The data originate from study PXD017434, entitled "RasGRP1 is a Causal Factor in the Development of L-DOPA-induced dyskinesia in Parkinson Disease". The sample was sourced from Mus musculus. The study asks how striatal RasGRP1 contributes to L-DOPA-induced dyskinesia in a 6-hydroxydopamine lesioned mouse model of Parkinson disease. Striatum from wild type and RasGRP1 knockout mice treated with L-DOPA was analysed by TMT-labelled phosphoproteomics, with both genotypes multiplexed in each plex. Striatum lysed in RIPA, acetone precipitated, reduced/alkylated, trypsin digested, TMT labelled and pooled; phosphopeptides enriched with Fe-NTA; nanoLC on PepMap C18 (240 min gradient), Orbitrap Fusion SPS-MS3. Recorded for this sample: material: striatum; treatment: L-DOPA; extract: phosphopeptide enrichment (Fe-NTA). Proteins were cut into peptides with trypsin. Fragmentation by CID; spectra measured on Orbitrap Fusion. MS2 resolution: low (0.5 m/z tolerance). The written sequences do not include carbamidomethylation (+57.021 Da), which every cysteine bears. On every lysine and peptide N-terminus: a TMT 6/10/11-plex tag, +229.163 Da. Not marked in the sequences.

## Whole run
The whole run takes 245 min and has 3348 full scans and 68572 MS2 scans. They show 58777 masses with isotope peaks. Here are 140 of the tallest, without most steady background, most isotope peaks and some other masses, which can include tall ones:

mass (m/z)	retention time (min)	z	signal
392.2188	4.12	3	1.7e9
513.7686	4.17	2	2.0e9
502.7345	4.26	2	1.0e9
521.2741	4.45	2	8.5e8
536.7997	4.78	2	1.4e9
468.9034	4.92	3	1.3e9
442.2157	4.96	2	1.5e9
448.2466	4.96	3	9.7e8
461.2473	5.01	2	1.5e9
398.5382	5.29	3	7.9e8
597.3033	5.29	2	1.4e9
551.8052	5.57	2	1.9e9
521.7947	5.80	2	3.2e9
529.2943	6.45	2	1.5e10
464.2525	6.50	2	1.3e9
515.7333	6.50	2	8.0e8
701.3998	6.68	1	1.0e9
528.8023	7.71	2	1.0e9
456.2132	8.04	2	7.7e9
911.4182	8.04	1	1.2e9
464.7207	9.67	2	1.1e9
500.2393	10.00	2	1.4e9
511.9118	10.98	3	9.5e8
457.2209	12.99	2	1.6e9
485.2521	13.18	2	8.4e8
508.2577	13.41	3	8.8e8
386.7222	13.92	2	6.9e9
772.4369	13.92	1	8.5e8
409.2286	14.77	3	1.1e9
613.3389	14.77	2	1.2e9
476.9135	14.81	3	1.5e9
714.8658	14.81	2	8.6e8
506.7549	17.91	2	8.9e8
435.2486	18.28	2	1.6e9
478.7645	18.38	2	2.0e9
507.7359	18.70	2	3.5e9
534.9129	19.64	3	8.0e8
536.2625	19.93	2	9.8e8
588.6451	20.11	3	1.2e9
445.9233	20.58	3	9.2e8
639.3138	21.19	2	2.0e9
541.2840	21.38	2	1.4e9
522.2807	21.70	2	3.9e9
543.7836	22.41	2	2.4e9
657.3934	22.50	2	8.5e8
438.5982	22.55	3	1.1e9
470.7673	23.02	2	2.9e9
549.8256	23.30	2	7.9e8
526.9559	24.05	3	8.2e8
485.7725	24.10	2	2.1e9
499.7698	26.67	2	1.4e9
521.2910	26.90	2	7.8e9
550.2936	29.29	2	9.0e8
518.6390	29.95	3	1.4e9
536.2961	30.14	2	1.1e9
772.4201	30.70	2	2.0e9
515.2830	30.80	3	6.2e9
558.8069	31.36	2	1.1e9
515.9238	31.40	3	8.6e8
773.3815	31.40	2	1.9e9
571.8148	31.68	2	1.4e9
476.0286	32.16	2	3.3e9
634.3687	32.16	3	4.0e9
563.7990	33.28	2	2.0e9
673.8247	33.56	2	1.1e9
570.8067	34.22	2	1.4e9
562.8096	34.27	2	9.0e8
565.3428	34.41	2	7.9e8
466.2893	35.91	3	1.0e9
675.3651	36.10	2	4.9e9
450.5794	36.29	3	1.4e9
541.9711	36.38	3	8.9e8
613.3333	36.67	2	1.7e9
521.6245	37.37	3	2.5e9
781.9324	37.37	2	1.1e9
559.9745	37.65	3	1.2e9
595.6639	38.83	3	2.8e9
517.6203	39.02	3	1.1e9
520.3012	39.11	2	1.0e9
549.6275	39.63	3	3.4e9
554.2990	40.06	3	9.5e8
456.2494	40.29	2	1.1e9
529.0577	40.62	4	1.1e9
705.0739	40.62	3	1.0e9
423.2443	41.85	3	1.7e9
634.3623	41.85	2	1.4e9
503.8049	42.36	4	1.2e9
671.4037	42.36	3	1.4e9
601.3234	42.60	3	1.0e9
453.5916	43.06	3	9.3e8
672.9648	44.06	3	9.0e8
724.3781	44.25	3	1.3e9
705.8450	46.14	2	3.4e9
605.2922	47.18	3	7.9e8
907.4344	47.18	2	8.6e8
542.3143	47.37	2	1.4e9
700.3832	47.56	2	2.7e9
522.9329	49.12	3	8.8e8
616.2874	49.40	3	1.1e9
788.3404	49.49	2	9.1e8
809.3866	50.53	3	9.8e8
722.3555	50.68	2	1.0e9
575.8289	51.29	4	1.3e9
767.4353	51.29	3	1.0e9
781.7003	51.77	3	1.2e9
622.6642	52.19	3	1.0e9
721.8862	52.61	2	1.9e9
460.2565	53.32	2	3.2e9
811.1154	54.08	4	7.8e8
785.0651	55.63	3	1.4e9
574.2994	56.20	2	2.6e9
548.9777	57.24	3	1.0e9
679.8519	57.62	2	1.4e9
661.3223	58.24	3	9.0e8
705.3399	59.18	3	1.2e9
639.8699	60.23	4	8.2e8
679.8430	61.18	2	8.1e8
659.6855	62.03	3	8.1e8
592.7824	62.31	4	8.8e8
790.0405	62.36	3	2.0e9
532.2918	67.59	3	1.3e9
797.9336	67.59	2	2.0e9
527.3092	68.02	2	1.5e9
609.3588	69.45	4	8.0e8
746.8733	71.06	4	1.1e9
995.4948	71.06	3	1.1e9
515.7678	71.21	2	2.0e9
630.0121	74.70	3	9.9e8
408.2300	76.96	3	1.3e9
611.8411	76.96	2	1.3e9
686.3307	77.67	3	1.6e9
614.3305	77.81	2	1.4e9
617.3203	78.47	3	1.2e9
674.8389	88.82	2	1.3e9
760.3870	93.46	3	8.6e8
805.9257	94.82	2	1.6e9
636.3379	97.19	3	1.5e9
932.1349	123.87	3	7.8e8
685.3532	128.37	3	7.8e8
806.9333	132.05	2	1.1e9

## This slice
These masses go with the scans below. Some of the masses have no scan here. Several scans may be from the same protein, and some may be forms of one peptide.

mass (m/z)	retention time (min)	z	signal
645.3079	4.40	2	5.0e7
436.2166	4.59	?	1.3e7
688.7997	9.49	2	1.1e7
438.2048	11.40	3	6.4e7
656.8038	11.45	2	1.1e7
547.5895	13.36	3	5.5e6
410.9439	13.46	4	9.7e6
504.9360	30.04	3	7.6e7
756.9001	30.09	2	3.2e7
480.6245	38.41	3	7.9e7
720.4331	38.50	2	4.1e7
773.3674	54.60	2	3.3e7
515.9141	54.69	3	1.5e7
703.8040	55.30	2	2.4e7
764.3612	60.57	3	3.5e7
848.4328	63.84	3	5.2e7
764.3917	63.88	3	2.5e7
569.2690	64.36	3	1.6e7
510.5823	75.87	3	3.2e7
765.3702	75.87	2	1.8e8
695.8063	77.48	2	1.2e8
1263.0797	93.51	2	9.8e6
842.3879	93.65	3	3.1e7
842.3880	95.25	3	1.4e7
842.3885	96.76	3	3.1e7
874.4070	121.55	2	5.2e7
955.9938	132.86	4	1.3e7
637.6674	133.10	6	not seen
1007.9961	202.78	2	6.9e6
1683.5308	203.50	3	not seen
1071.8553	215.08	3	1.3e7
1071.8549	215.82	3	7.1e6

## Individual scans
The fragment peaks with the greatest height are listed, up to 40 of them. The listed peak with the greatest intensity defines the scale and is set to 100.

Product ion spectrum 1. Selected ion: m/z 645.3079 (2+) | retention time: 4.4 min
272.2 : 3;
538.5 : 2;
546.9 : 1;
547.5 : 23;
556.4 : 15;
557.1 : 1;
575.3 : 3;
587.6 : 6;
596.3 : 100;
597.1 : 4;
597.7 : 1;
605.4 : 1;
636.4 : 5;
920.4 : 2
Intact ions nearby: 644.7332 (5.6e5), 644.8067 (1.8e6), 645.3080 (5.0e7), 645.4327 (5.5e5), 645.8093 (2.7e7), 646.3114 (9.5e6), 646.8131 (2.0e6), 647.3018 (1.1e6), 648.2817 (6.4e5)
What each peak is:
mz,ion
272.2,y2 +PR
920.4,b6-H3PO4
596.3,precursor-H3PO4(2+)
636.4,precursor-H2O(2+)
Leading candidate: RGS[+79.9663]ART[+79.9663]PR
Estimated confidence: about even, 60%

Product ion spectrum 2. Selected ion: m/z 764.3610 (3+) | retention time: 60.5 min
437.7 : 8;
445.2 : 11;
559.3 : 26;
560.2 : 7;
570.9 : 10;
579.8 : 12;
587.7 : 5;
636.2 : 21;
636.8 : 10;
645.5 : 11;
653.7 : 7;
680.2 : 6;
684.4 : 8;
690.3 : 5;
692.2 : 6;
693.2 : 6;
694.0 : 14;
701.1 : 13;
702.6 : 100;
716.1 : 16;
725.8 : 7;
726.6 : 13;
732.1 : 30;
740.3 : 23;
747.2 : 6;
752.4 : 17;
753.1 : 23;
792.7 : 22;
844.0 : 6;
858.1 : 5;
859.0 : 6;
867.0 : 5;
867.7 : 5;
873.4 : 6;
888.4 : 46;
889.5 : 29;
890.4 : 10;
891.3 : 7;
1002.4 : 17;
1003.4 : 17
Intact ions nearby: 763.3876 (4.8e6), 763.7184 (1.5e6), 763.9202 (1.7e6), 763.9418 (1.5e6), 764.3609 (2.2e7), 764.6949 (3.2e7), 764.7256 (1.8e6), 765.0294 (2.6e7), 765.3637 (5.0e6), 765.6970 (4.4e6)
What each peak is:
mz,ion
559.3,y5
690.3,y6 +M
888.4,y8 +PT
1002.4,y9 +N
701.1,y13(2+)
702.6,b10(2+)
873.4,b5-H2O
752.4,b12-H3PO4(2+)
445.2,y4-NH3 or y8(2+)
645.5,b9(2+) or y17(3+)
732.1,precursor-H3PO4(3+)
560.2,y5+i
889.5,y8+i
Leading candidate: QHSQT[+79.9663]PSTLNPTMPASER
Estimated confidence: about even, 55%
Also possible: QHS[+79.9663]QTPSTLNPTMPASER (less likely, 25%)
These differ only in where the modification sits.

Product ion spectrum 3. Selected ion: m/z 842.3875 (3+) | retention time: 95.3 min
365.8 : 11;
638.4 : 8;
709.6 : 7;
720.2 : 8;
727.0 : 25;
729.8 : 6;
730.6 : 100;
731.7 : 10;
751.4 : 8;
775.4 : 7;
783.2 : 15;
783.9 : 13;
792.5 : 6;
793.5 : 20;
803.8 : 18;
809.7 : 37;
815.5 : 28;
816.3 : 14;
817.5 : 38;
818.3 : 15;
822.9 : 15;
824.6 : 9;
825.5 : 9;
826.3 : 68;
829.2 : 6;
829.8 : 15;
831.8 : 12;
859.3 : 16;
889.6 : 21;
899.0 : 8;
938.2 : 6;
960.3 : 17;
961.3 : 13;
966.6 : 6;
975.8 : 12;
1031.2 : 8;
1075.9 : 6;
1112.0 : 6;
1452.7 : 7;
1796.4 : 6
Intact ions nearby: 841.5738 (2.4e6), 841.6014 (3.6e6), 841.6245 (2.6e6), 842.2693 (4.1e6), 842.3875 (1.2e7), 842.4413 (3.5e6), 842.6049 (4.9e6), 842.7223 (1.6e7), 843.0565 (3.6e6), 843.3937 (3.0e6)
What each peak is:
mz,ion
730.6,y4
365.8,y4(2+)
859.3,y5 +E
638.4,y9(2+)
815.5,b5
1452.7,b11
727.0,b11(2+)
783.2,b12(2+) +I
1075.9,b17(2+)
889.6,b14-H2O(2+)
809.7,precursor-H3PO4(3+)
731.7,y4+i
816.3,b5+i
Leading candidate: SS[+79.9663]PAYCTSSSDITEPEQK
Estimated confidence: more likely than not, 65%
Also possible: SSPAY[+79.9663]CTSSSDITEPEQK (less likely, 10%); S[+79.9663]SPAYCTSSSDITEPEQK (less likely, 10%)
These differ only in where the modification sits.

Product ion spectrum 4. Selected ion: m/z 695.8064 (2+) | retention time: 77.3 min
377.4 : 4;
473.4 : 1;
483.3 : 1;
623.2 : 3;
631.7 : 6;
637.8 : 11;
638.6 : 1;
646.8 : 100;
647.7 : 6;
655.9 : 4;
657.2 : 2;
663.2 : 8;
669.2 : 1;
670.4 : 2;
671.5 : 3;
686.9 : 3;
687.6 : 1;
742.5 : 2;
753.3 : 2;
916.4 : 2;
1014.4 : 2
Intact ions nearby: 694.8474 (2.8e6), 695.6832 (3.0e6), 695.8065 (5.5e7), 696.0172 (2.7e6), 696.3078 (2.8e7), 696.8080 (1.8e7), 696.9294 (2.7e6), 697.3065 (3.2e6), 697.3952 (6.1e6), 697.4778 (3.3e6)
What each peak is:
mz,ion
377.4,y3 +MAR
623.2,y5 +MD
1014.4,b7
670.4,b5-H3PO4
916.4,b7-H3PO4
646.8,precursor-H3PO4(2+)
686.9,precursor-H2O(2+)
Leading candidate: GLNSS[+79.9663]MDMAR
Estimated confidence: less likely, 30%
Also possible: GLNS[+79.9663]SMDMAR (less likely, 30%)
These differ only in where the modification sits.

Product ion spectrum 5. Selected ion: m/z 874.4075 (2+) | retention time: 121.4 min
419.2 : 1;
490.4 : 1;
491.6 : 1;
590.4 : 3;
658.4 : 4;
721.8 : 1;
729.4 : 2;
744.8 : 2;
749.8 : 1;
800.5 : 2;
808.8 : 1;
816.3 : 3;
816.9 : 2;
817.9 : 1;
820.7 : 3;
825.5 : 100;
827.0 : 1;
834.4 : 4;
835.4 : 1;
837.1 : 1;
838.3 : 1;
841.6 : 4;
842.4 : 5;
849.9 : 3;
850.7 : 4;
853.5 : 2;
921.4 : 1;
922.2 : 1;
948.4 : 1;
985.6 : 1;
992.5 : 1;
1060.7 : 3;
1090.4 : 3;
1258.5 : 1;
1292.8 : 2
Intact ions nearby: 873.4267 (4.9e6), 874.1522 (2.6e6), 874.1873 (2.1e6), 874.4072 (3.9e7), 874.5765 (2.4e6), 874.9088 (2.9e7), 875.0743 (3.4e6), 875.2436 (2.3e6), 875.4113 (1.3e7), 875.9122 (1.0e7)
What each peak is:
mz,ion
419.2,y3 +PFR
658.4,y6 +PAA
1090.4,b7
1258.5,b9 +PA
590.4,b3-H3PO4
921.4,b6-H3PO4
992.5,b7-H3PO4
825.5,precursor-H3PO4(2+)
Leading candidate: QYS[+79.9663]MEAAPAAPFR
Estimated confidence: almost certain, 99%

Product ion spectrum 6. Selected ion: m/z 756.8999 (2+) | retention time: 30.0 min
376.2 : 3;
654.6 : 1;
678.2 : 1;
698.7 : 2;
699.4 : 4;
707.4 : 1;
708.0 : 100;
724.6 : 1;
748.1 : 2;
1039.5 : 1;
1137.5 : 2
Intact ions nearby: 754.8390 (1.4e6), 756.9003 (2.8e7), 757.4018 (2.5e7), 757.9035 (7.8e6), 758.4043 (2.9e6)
What each peak is:
mz,ion
376.2,y1 +K
1137.5,b8
1039.5,b8-H3PO4
708.0,precursor-H3PO4(2+)
Leading candidate: ALGNS[+79.9663]NRDK
Estimated confidence: highly likely, 90%

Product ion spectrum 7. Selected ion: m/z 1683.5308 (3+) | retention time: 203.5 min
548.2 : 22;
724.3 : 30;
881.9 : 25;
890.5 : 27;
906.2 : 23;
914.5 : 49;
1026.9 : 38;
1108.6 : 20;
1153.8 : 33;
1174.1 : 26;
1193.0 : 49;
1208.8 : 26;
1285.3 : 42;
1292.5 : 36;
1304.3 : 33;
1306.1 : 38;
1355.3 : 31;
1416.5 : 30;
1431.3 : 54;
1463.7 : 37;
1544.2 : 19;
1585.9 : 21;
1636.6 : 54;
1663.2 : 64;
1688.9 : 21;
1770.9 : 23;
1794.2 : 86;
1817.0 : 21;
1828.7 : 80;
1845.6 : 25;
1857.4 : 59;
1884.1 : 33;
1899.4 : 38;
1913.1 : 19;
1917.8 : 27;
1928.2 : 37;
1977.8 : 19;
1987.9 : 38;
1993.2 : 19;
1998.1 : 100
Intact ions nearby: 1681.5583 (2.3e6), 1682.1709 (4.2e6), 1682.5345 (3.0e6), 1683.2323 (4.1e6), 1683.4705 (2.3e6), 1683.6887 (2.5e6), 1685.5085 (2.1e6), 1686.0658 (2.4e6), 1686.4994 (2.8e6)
What each peak is: nothing assigned
Leading candidate: no reliable match

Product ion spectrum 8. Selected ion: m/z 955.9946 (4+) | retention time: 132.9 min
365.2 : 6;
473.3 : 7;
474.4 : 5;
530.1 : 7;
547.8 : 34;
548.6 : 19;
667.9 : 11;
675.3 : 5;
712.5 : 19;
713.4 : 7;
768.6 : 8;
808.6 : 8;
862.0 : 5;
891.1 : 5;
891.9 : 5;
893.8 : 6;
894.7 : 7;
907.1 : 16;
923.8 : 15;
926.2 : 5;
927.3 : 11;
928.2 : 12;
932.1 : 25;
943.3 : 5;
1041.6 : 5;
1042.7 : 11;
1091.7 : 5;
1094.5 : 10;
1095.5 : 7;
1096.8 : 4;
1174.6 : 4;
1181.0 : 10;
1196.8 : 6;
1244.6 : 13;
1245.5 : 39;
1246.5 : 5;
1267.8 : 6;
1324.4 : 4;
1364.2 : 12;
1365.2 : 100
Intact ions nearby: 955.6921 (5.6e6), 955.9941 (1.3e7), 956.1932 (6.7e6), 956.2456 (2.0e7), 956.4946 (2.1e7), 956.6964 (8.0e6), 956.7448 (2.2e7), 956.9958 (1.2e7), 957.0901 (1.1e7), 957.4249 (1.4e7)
What each peak is:
mz,ion
473.3,y2 +PK
712.5,y5 +PAA
1094.5,y9
547.8,y9(2+)
928.2,b6
675.3,b10(2+)
891.9,b15(2+)
1244.6,b22(2+)
1364.2,b25(2+) +PAA
907.1,y17-H3PO4(2+)
713.4,y5+i
Leading candidate: LPEDDEPPARPPAPAGAS[+79.9663]PLAEPAAPPSTPAAPK
Estimated confidence: highly likely, 90%

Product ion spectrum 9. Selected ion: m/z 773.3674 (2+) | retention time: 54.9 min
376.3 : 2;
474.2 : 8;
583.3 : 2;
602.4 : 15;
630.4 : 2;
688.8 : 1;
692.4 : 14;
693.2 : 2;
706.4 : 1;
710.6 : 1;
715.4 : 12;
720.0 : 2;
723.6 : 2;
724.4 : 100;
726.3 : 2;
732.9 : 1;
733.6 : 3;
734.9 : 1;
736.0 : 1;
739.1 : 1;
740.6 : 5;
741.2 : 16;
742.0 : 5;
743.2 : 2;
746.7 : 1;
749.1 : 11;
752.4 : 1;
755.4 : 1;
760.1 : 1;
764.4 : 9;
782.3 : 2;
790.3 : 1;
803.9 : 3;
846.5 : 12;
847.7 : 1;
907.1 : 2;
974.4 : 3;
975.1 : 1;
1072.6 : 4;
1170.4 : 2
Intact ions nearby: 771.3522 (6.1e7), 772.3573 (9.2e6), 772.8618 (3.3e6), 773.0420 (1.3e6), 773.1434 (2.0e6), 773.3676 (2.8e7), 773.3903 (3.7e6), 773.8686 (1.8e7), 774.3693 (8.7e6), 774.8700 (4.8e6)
What each peak is:
mz,ion
376.3,y1 +K
602.4,y3 +PE
474.2,b2 +ED
630.4,b4 +GV
974.4,y7-H3PO4
846.5,b6-H3PO4
724.4,precursor-H3PO4(2+)
764.4,precursor-H2O(2+)
847.7,b6-H3PO4+i
Leading candidate: EDGVM[+15.9949]S[+79.9663]PEK
Estimated confidence: almost certain, 99%

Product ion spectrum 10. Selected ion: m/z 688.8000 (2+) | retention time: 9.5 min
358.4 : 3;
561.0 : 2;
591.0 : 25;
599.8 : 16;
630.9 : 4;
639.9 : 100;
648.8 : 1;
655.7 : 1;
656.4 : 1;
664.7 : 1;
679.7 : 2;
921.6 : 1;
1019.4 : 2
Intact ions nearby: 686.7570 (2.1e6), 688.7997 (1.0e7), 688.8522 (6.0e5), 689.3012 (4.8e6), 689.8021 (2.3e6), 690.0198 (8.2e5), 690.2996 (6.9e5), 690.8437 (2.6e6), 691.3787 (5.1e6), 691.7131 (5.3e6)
What each peak is:
mz,ion
1019.4,y7
358.4,b1 +Q
921.6,y7-H3PO4
639.9,precursor-H3PO4(2+)
679.7,precursor-H2O(2+)
Leading candidate: QPS[+79.9663]RQS[+79.9663]ER
Estimated confidence: about even, 60%

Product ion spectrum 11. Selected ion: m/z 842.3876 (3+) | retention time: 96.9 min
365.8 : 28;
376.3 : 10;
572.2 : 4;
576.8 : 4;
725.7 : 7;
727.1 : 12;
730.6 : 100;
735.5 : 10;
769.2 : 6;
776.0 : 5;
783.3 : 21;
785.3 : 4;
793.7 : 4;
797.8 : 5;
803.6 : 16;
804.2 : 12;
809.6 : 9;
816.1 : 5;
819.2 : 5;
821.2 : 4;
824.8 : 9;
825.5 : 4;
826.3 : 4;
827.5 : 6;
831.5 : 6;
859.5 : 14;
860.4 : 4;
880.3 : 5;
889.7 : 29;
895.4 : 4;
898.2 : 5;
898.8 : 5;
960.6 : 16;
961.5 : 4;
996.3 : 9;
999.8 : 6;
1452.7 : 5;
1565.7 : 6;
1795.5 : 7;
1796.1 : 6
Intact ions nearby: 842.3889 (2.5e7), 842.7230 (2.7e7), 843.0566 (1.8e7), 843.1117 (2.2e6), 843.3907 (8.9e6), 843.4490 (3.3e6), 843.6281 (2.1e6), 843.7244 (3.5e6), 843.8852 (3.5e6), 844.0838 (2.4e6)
What each peak is:
mz,ion
730.6,y4
365.8,y4(2+)
859.5,y5 +E
960.6,y6 +T
816.1,y12(2+)
572.2,b4
735.5,b5 +Y
895.4,b6 +C
996.3,b7 +T
1452.7,b11
727.1,b11(2+)
1565.7,b12 +I
783.3,b12(2+)
898.8,b14(2+) +TE
576.8,b9-H3PO4(2+)
785.3,b13-H3PO4(2+)
824.8,b13-H2O(2+)
889.7,b14-H2O(2+)
898.2,b15-H3PO4(2+)
376.3,y1 or a2
860.4,y5+i
961.5,y6+i
Leading candidate: SSPAYCTS[+79.9663]SSDITEPEQK
Estimated confidence: about even, 50%
Also possible: SSPAYCTSS[+79.9663]SDITEPEQK (less likely, 35%); SSPAYCTSSS[+79.9663]DITEPEQK (less likely, 10%); SSPAYCT[+79.9663]SSSDITEPEQK (less likely, 5%)
These differ only in where the modification sits.

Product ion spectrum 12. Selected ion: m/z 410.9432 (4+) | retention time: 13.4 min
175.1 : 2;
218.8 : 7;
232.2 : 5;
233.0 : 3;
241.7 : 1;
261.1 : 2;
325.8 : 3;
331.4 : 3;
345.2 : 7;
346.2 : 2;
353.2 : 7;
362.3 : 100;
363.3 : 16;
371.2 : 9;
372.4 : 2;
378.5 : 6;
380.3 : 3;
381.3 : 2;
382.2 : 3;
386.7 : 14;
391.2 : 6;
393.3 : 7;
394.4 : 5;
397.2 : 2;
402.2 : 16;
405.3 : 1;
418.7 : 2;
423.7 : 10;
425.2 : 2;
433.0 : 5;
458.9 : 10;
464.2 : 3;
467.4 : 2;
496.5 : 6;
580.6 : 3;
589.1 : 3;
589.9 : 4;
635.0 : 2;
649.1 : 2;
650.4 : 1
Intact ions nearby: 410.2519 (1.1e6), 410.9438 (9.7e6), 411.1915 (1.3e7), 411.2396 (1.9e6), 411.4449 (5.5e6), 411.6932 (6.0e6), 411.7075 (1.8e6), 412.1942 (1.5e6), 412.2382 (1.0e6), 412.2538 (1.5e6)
What each peak is:
mz,ion
232.2,y2 +GR
345.2,y3 +L
496.5,y7(2+)
458.9,b6(2+)
Leading candidate: PHGEHEY[+79.9663]HLGR
Estimated confidence: almost certain, 99%

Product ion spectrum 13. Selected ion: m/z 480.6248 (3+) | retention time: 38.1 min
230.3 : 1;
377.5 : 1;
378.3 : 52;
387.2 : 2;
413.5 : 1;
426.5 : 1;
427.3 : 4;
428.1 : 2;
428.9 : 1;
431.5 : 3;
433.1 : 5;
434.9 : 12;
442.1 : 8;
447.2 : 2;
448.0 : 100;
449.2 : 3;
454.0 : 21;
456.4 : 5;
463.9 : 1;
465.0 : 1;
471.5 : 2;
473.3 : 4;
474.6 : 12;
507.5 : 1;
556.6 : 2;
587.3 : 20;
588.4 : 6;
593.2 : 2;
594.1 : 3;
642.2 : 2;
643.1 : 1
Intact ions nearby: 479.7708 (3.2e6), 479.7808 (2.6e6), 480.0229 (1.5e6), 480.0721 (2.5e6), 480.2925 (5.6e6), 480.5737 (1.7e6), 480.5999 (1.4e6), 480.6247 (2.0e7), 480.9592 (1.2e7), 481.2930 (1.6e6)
What each peak is:
mz,ion
433.1,y2 +GK
473.3,y3-NH3
378.3,b3-H3PO4(2+) or y6-H3PO4(2+)
587.3,y4 or b1
448.0,precursor-H3PO4(3+)
474.6,precursor-H2O(3+)
Leading candidate: KS[+79.9663]VPGGK
Estimated confidence: highly likely, 90%

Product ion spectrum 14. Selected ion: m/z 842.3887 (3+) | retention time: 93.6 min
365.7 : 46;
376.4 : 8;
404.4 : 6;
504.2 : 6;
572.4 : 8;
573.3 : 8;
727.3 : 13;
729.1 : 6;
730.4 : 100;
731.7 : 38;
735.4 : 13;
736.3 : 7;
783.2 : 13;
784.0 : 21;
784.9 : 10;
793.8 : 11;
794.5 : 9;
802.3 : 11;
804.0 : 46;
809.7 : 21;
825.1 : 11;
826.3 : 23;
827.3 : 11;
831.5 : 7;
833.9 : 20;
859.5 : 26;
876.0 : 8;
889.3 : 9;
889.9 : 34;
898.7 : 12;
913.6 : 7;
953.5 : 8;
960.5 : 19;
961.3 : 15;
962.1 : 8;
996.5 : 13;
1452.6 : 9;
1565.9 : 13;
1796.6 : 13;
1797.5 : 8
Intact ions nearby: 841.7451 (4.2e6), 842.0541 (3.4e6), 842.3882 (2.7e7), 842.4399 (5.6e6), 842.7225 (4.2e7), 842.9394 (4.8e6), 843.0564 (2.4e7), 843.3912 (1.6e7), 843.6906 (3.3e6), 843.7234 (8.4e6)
What each peak is:
mz,ion
504.2,y2 +QK
730.4,y4 +PE
365.7,y4(2+)
859.5,y5 +E
960.5,y6 +T
404.4,b2 +SS
572.4,b4 +PA
735.4,b5 +Y
996.5,b7 +CT
1452.6,b11
783.2,b12(2+) +I
833.9,b13(2+) +T
898.7,b14(2+) +E
825.1,b13-H2O(2+)
889.3,b14-H2O(2+)
809.7,precursor-H3PO4(3+)
736.3,b5+i
961.3,y6+i
Leading candidate: SSPAYCTSS[+79.9663]SDITEPEQK
Estimated confidence: about even, 40%
Also possible: SSPAYCTS[+79.9663]SSDITEPEQK (less likely, 35%); SSPAYCTSSS[+79.9663]DITEPEQK (less likely, 20%)
These differ only in where the modification sits.

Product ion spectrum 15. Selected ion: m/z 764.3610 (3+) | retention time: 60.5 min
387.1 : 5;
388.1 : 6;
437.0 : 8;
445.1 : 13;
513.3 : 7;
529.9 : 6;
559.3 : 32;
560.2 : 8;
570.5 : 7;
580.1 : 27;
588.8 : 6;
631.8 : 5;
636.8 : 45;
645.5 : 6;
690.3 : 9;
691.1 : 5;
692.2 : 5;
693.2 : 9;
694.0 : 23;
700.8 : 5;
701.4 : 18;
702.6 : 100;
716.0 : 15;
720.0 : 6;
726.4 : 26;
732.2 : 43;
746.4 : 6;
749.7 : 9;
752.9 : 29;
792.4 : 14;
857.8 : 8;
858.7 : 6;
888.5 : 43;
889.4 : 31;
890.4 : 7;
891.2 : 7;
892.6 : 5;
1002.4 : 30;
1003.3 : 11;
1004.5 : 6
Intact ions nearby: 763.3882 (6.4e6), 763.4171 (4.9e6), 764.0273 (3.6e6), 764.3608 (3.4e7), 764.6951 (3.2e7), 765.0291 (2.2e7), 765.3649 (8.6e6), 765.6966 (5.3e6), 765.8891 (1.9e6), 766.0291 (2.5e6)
What each peak is:
mz,ion
559.3,y5
690.3,y6 +M
888.5,y8 +PT
1002.4,y9 +N
700.8,y13(2+)
588.8,b8(2+)
702.6,b10(2+) +LN
792.4,b12-H2O(2+)
857.8,b13-H2O(2+)
445.1,y4-NH3 or y8(2+)
636.8,b9-H2O(2+) or b9-NH3(2+)
693.2,b10-H2O(2+) or b4-NH3
560.2,y5+i
889.4,y8+i
1003.3,y9+i
Leading candidate: QHSQT[+79.9663]PSTLNPTMPASER
Estimated confidence: more likely than not, 65%
Also possible: QHS[+79.9663]QTPSTLNPTMPASER (less likely, 15%)
These differ only in where the modification sits.

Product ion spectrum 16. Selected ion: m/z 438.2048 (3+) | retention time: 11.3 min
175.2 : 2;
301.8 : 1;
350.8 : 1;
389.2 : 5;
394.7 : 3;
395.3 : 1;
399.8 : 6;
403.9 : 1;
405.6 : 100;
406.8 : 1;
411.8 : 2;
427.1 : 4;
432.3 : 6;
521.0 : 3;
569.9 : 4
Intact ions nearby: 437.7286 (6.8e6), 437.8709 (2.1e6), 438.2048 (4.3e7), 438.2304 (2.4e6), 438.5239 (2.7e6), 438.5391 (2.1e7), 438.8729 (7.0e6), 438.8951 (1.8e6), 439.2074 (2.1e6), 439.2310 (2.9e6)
What each peak is:
mz,ion
427.1,y3 +HDR
569.9,b7(2+)
394.7,b5-H3PO4(2+)
521.0,b7-H3PO4(2+)
405.6,precursor-H3PO4(3+)
432.3,precursor-H2O(3+)
Leading candidate: FRS[+79.9663]ADHDR
Estimated confidence: highly likely, 90%

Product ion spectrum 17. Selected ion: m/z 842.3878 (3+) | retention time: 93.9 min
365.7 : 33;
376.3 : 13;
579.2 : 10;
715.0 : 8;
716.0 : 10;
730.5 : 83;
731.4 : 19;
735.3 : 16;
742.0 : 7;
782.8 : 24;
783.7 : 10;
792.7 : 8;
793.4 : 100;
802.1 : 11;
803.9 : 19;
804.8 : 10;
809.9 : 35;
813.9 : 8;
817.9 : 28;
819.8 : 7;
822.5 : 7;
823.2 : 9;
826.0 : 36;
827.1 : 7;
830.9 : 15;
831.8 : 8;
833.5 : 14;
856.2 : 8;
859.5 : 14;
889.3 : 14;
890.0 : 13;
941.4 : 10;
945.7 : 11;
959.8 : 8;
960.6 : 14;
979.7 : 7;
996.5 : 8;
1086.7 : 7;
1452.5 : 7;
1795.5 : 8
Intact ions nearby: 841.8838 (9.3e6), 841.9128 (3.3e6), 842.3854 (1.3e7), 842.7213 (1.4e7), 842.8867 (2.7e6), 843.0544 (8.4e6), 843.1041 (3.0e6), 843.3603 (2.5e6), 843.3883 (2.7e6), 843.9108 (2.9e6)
What each peak is:
mz,ion
376.3,y1 +K
730.5,y4 +PEQ
365.7,y4(2+)
859.5,y5 +E
960.6,y6 +T
735.3,b5
996.5,b7 +CT
1452.5,b11
889.3,b14-H2O(2+)
809.9,precursor-H3PO4(3+)
731.4,y4+i
Leading candidate: SSPAYCTSS[+79.9663]SDITEPEQK
Estimated confidence: about even, 40%
Also possible: SSPAYCTS[+79.9663]SSDITEPEQK (less likely, 30%); SSPAYCTSSS[+79.9663]DITEPEQK (less likely, 15%)
These differ only in where the modification sits.

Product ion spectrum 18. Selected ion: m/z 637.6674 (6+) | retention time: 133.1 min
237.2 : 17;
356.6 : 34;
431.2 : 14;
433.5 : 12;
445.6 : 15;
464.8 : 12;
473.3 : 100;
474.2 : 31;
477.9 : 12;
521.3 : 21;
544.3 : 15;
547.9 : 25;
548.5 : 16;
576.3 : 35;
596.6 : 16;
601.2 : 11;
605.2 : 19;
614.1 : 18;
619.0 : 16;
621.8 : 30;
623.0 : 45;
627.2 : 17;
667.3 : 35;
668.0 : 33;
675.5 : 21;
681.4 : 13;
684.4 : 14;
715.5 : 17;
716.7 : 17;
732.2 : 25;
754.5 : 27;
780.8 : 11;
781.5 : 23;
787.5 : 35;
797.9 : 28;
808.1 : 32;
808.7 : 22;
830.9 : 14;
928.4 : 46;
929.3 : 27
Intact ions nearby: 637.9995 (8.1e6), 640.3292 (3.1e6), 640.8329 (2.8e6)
The same neutral mass as scan 8, in a different charge state and at about the same time. Shared peaks include that scan's b6, b10(2+), y2 and y9(2+).
What each peak is:
mz,ion
473.3,y2 +PK
237.2,y2(2+)
544.3,y3 +A
356.6,y5(2+) +PA
547.9,y9(2+)
619.0,y11(2+) +AA
684.4,b4
928.4,b6 +DE
675.5,b10(2+)
808.1,b13(2+) +PPA
474.2,y2+i
929.3,b6+i
Leading candidate: LPEDDEPPARPPAPAGAS[+79.9663]PLAEPAAPPSTPAAPK
Estimated confidence: more likely than not, 75%
Also possible: LPEDDEPPARPPAPAGASPLAEPAAPPST[+79.9663]PAAPK (less likely, 10%)
These differ only in where the modification sits.

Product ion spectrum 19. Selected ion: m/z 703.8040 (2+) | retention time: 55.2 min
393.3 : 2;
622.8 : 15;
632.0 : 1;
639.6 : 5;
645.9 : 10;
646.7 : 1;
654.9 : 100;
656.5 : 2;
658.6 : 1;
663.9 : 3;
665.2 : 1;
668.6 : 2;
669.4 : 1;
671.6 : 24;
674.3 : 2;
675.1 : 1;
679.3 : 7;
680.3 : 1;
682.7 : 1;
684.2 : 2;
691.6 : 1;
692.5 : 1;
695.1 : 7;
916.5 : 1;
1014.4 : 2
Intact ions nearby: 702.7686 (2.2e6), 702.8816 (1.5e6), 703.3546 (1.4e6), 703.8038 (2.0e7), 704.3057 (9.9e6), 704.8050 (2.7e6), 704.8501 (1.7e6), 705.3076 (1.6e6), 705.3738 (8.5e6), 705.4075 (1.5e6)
What each peak is:
mz,ion
393.3,y3 +M[+15.9949]AR
916.5,b7-H3PO4
654.9,precursor-H3PO4(2+)
Leading candidate: GLNSS[+79.9663]MDM[+15.9949]AR
Estimated confidence: less likely, 30%
Also possible: GLNS[+79.9663]SMDM[+15.9949]AR (less likely, 30%)
These differ only in where the modification sits.

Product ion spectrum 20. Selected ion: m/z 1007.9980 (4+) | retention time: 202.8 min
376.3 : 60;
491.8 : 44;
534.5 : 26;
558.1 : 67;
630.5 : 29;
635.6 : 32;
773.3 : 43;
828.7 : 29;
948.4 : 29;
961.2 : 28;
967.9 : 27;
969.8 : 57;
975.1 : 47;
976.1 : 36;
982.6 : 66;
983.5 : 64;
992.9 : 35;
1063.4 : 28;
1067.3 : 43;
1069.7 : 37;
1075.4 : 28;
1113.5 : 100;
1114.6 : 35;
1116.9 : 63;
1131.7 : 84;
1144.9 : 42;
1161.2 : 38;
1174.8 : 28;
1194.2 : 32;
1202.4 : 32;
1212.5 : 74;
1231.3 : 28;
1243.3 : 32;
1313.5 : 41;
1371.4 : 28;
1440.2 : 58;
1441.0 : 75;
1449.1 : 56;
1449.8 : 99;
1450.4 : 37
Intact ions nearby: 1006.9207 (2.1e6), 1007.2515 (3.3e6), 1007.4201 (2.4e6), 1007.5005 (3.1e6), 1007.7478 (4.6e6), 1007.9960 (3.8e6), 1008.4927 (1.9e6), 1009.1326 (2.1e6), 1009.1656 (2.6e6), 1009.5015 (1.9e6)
What each peak is:
mz,ion
376.3,y1 +K
534.5,y3 +GT
635.6,y4 +T
948.4,y15(2+)
1449.1,y24(2+)
630.5,b4
828.7,b6 +VV
961.2,b16(2+)
1067.3,b18(2+) +LV
1231.3,b21(2+) +QEA
1174.8,y9-NH3
Leading candidate: VTEAVVATMPEGLT[+79.9663]PDLVQEACESELNEATGTK via the M+1 peak
Estimated confidence: more likely than not, 80%
Also possible: VTEAVVATMPEGLT[+79.9663]PDLVQEACESELN[+0.9840]EATGTK (less likely, 5%)
Deamidation and a 13C precursor both add about 1 Da.

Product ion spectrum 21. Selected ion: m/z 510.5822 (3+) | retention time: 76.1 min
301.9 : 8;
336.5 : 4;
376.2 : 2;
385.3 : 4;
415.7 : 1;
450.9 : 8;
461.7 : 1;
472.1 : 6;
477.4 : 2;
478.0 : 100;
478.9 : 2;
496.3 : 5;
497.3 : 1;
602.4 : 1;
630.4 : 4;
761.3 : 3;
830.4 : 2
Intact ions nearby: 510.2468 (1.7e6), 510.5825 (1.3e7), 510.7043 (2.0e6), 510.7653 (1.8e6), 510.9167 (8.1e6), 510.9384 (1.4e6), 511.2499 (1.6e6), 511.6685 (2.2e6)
What each peak is:
mz,ion
301.9,y3(2+) +PEK
385.3,y4(2+) +S[+79.9663]
450.9,y5(2+) +M
630.4,b4
761.3,b5 +M
336.5,y4-H3PO4(2+)
830.4,b6-H3PO4
478.0,precursor-H3PO4(3+)
Leading candidate: EDGVMS[+79.9663]PEK
Estimated confidence: almost certain, 99%

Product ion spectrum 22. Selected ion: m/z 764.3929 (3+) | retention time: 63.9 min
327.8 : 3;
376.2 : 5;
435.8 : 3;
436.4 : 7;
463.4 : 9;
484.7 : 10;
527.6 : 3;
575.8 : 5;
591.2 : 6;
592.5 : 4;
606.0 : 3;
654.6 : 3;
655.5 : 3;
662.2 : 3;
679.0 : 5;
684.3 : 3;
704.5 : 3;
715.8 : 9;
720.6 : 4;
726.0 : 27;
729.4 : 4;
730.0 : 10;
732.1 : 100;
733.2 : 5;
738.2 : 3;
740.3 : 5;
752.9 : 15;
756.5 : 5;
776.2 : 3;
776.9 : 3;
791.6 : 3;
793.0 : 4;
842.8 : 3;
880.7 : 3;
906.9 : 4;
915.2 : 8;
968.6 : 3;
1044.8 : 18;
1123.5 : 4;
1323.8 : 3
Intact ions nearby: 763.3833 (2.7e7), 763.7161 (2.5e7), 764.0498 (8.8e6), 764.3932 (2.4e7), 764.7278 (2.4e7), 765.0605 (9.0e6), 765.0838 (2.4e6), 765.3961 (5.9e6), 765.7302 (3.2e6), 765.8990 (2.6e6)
What each peak is:
mz,ion
376.2,y1 +K
463.4,y2 +S
591.2,y3 +Q
704.5,y4 +L
1123.5,y9
484.7,b6(2+)
915.2,b15(2+)
327.8,b4-H3PO4(2+)
435.8,b6-H3PO4(2+)
575.8,b8-H2O(2+)
732.1,precursor-H3PO4(3+)
Leading candidate: RAQS[+79.9663]TDSLGTSSSLQSK
Estimated confidence: highly likely, 85%
Also possible: RAQST[+79.9663]DSLGTSSSLQSK (less likely, 10%)
These differ only in where the modification sits.

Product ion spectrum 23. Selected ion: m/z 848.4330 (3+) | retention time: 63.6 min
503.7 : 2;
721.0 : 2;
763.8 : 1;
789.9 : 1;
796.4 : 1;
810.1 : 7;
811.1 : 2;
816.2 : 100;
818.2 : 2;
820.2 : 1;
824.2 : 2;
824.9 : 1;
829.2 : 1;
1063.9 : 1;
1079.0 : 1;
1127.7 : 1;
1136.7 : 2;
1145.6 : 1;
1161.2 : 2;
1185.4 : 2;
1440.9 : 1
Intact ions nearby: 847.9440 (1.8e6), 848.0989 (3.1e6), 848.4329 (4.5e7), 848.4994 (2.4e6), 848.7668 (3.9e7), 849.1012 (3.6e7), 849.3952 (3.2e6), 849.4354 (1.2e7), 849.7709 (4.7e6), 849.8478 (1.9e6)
What each peak is:
mz,ion
503.7,y6(2+)
816.2,precursor-H3PO4(3+)
Leading candidate: EAEEKLPS[+79.9663]DTEKEDR
Estimated confidence: more likely than not, 75%
Also possible: EAEEKLPSDT[+79.9663]EKEDR (less likely, 10%)
These differ only in where the modification sits.

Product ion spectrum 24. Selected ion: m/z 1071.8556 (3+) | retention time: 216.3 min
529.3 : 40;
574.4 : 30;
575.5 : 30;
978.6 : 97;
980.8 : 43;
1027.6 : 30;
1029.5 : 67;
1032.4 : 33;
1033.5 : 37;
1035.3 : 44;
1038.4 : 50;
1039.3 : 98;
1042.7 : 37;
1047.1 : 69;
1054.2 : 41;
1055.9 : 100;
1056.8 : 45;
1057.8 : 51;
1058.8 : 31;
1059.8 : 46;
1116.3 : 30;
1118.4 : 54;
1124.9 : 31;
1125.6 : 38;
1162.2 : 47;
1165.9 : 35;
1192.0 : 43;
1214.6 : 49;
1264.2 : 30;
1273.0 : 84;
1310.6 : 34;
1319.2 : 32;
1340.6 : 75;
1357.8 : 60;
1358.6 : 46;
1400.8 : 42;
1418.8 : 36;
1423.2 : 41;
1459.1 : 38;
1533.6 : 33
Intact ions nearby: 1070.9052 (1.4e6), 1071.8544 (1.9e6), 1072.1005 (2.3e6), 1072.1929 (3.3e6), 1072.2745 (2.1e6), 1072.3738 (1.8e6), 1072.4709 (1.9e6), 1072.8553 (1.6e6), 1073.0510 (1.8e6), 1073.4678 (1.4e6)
What each peak is:
mz,ion
978.6,y7
1125.6,y8 +F
980.8,b15(2+)
1340.6,b21(2+)
1118.4,b17(2+) or b18-H3PO4(2+)
1039.3,precursor-H3PO4(3+)
Leading candidate: ESETFSDSS[+79.9663]PIEIIDEFPTFVSAK
Estimated confidence: less likely, 30%
Also possible: ESETFS[+79.9663]DSSPIEIIDEFPTFVSAK (less likely, 10%); ESETFSDS[+79.9663]SPIEIIDEFPTFVSAK (less likely, 10%); ESET[+79.9663]FSDSSPIEIIDEFPTFVSAK (less likely, 5%)
These differ only in where the modification sits.

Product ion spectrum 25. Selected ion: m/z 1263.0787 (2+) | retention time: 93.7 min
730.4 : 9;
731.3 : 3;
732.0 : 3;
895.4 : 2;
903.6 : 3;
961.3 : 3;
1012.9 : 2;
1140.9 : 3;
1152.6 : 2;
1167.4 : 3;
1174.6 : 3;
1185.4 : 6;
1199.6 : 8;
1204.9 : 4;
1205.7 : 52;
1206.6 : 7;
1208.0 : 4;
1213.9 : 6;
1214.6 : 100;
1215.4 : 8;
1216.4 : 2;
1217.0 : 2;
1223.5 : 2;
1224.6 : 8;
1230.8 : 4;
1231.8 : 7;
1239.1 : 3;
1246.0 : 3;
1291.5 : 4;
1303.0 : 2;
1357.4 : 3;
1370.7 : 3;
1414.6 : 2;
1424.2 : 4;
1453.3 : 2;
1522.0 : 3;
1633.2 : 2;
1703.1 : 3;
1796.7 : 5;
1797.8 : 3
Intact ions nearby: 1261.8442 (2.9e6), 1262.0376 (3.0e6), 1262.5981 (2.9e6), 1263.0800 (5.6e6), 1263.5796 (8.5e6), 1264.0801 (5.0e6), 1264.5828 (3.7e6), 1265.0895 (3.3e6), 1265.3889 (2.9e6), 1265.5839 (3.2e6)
What each peak is:
mz,ion
730.4,y4
895.4,b6
1152.6,b9-H3PO4
1214.6,precursor-H3PO4(2+)
731.3,y4+i
Leading candidate: SSPAYCTS[+79.9663]SSDITEPEQK
Estimated confidence: less likely, 25%
Also possible: SSPAYCTSS[+79.9663]SDITEPEQK (less likely, 20%); SSPAYCTSSS[+79.9663]DITEPEQK (less likely, 20%); SSPAYCT[+79.9663]SSSDITEPEQK (less likely, 15%)
These differ only in where the modification sits.

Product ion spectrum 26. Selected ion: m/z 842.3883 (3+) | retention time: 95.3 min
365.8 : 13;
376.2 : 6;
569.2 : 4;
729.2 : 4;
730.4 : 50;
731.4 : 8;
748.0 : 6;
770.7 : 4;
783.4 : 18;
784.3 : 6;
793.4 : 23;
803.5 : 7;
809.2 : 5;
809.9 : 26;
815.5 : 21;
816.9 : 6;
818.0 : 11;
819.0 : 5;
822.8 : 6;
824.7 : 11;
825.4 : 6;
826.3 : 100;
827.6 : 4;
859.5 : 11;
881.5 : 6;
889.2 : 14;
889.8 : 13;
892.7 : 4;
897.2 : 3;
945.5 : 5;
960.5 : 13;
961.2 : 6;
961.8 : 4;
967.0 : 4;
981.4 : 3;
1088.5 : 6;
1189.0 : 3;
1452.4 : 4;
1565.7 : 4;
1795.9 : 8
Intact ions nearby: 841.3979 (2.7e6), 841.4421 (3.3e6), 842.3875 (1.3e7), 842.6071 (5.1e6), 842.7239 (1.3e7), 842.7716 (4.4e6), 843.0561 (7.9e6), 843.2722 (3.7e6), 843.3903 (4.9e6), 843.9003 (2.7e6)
What each peak is:
mz,ion
376.2,y1 +K
730.4,y4 +PEQ
365.8,y4(2+)
859.5,y5 +E
960.5,y6 +T
815.5,b5
1452.4,b11
1565.7,b12 +I
783.4,b12(2+)
1795.9,b14 +TE
824.7,b13-H2O(2+)
889.8,b14-H2O(2+) or b14-NH3(2+)
809.9,precursor-H3PO4(3+)
731.4,y4+i
Leading candidate: SS[+79.9663]PAYCTSSSDITEPEQK
Estimated confidence: about even, 50%
Also possible: SSPAY[+79.9663]CTSSSDITEPEQK (less likely, 15%); S[+79.9663]SPAYCTSSSDITEPEQK (less likely, 10%)
These differ only in where the modification sits.

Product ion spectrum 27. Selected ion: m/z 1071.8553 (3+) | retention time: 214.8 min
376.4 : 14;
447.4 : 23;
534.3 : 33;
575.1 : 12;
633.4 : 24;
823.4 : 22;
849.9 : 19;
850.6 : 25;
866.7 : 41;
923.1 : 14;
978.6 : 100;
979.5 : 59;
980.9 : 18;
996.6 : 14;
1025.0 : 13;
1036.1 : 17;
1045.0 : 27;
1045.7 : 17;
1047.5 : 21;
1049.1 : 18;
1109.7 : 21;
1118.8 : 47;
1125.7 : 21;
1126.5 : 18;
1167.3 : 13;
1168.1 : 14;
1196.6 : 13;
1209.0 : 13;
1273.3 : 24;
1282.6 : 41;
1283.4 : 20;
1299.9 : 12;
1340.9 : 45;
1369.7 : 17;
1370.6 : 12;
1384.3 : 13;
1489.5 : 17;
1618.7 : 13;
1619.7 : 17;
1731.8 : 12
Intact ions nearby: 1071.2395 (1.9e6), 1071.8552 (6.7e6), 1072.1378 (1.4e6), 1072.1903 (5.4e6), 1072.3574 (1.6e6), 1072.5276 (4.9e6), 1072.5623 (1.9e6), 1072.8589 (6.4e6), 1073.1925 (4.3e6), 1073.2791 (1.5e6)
What each peak is:
mz,ion
376.4,y1 +K
447.4,y2 +A
534.3,y3 +S
633.4,y4 +V
978.6,y7 +PTF
1125.7,y8 +F
1369.7,y10 +DE
1196.6,y19(2+)
575.1,b3 +ESE
823.4,b5 +TF
1489.5,b11
1618.7,b12 +E
1731.8,b13 +I
866.7,b13(2+)
923.1,b14(2+) +I
980.9,b15(2+) +D
1045.0,b16(2+) +E
1118.8,b17(2+) +F
1167.3,b18(2+) +P
1340.9,b21(2+) +TFV
1384.3,b22(2+) +S
1036.1,b16-H2O(2+)
1109.7,b17-H2O(2+)
1209.0,b19-H2O(2+) or b19-NH3(2+)
979.5,y7+i
1126.5,y8+i
Leading candidate: ESETFSDSS[+79.9663]PIEIIDEFPTFVSAK
Estimated confidence: more likely than not, 70%
Also possible: ESETFSDS[+79.9663]SPIEIIDEFPTFVSAK (less likely, 15%); ESETFS[+79.9663]DSSPIEIIDEFPTFVSAK (less likely, 10%)
These differ only in where the modification sits.

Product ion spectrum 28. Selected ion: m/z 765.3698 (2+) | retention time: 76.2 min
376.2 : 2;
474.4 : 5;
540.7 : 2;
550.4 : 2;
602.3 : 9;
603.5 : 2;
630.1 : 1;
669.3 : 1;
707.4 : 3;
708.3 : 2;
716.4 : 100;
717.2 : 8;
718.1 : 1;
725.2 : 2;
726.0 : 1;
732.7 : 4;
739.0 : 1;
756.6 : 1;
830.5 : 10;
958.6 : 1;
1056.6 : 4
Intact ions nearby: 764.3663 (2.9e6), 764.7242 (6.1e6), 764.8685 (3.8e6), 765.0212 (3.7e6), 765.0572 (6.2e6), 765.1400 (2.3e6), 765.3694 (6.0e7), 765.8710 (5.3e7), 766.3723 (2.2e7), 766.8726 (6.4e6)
What each peak is:
mz,ion
602.3,y3 +PEK
474.4,b2 +ED
830.5,b6-H3PO4
716.4,precursor-H3PO4(2+)
603.5,y3+i
Leading candidate: EDGVMS[+79.9663]PEK
Estimated confidence: almost certain, 99%

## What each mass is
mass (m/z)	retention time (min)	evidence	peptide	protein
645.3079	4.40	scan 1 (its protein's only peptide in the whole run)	RGS[+79.9663]ART[+79.9663]PR (uncertain)	Crmp1, if the peptide is right (rests on one peptide)
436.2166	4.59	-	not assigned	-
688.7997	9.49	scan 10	QPS[+79.9663]RQS[+79.9663]ER (uncertain)	Syngap1, if the peptide is right
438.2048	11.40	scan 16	FRS[+79.9663]ADHDR	Syngap1
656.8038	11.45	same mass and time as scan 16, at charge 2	FRS[+79.9663]ADHDR	Syngap1
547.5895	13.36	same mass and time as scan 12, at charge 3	PHGEHEY[+79.9663]HLGR	Syngap1
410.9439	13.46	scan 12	PHGEHEY[+79.9663]HLGR	Syngap1
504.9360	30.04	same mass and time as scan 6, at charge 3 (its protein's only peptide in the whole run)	ALGNS[+79.9663]NRDK	Cdc42bpb (rests on one peptide)
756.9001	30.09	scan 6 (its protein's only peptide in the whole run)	ALGNS[+79.9663]NRDK	Cdc42bpb (rests on one peptide)
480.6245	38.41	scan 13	KS[+79.9663]VPGGK	Syngap1
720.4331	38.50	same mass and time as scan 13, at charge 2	KS[+79.9663]VPGGK	Syngap1
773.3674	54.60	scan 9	EDGVM[+15.9949]S[+79.9663]PEK	Rtn4
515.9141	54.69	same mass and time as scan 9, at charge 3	EDGVM[+15.9949]S[+79.9663]PEK	Rtn4
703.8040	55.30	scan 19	GLNSS[+79.9663]MDM[+15.9949]AR (only a guess)	Syngap1, if the peptide is right
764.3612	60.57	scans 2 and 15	QHSQT[+79.9663]PSTLNPTMPASER (uncertain)	Syngap1, if the peptide is right
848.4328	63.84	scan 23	EAEEKLPS[+79.9663]DTEKEDR (site uncertain)	Rtn4
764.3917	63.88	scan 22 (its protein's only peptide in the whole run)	RAQS[+79.9663]TDSLGTSSSLQSK (site uncertain)	Rabep1 (rests on one peptide)
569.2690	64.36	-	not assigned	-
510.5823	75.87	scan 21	EDGVMS[+79.9663]PEK	Rtn4
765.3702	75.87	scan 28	EDGVMS[+79.9663]PEK	Rtn4
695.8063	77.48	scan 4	GLNSS[+79.9663]MDMAR (only a guess)	Syngap1, if the peptide is right
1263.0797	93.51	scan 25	SSPAYCTS[+79.9663]SSDITEPEQK (only a guess)	Syngap1, if the peptide is right
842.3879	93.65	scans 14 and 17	SSPAYCTSS[+79.9663]SDITEPEQK (site uncertain)	Syngap1
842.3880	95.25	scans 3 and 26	SS[+79.9663]PAYCTSSSDITEPEQK (site uncertain)	Syngap1
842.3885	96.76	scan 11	SSPAYCTS[+79.9663]SSDITEPEQK (site uncertain)	Syngap1
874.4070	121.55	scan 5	QYS[+79.9663]MEAAPAAPFR	Syngap1
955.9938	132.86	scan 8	LPEDDEPPARPPAPAGAS[+79.9663]PLAEPAAPPSTPAAPK	Rtn4
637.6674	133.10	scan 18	LPEDDEPPARPPAPAGAS[+79.9663]PLAEPAAPPSTPAAPK (site uncertain)	Rtn4
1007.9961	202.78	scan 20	VTEAVVATMPEGLT[+79.9663]PDLVQEACESELNEATGTK via the M+1 peak (uncertain)	Rtn4
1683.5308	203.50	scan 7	not assigned	-
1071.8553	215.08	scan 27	ESETFSDSS[+79.9663]PIEIIDEFPTFVSAK (site uncertain)	Rtn4
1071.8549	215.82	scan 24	ESETFSDSS[+79.9663]PIEIIDEFPTFVSAK (only a guess)	Rtn4, if the peptide is right

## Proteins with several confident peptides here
- Scans 3, 5, 11, 12, 13, 14, 16 and 17: 5 peptides of Ras/Rap GTPase-activating protein SynGAP (Syngap1, F6SEU4). These scans cover residues 94-104, 108-127, 163-170 and 816-833 of its 1340 residues. Scans 2, 4, 10, 15, 19, 25 and 26 may belong here too.
- Scans 8, 9, 18, 20, 21, 23, 27 and 28: 5 peptides of Reticulon-4 (Rtn4, Q99P72). These scans cover residues 128-161, 339-347, 516-548, 831-854 and 946-960 of its 1162 residues. Scan 24 may belong here too.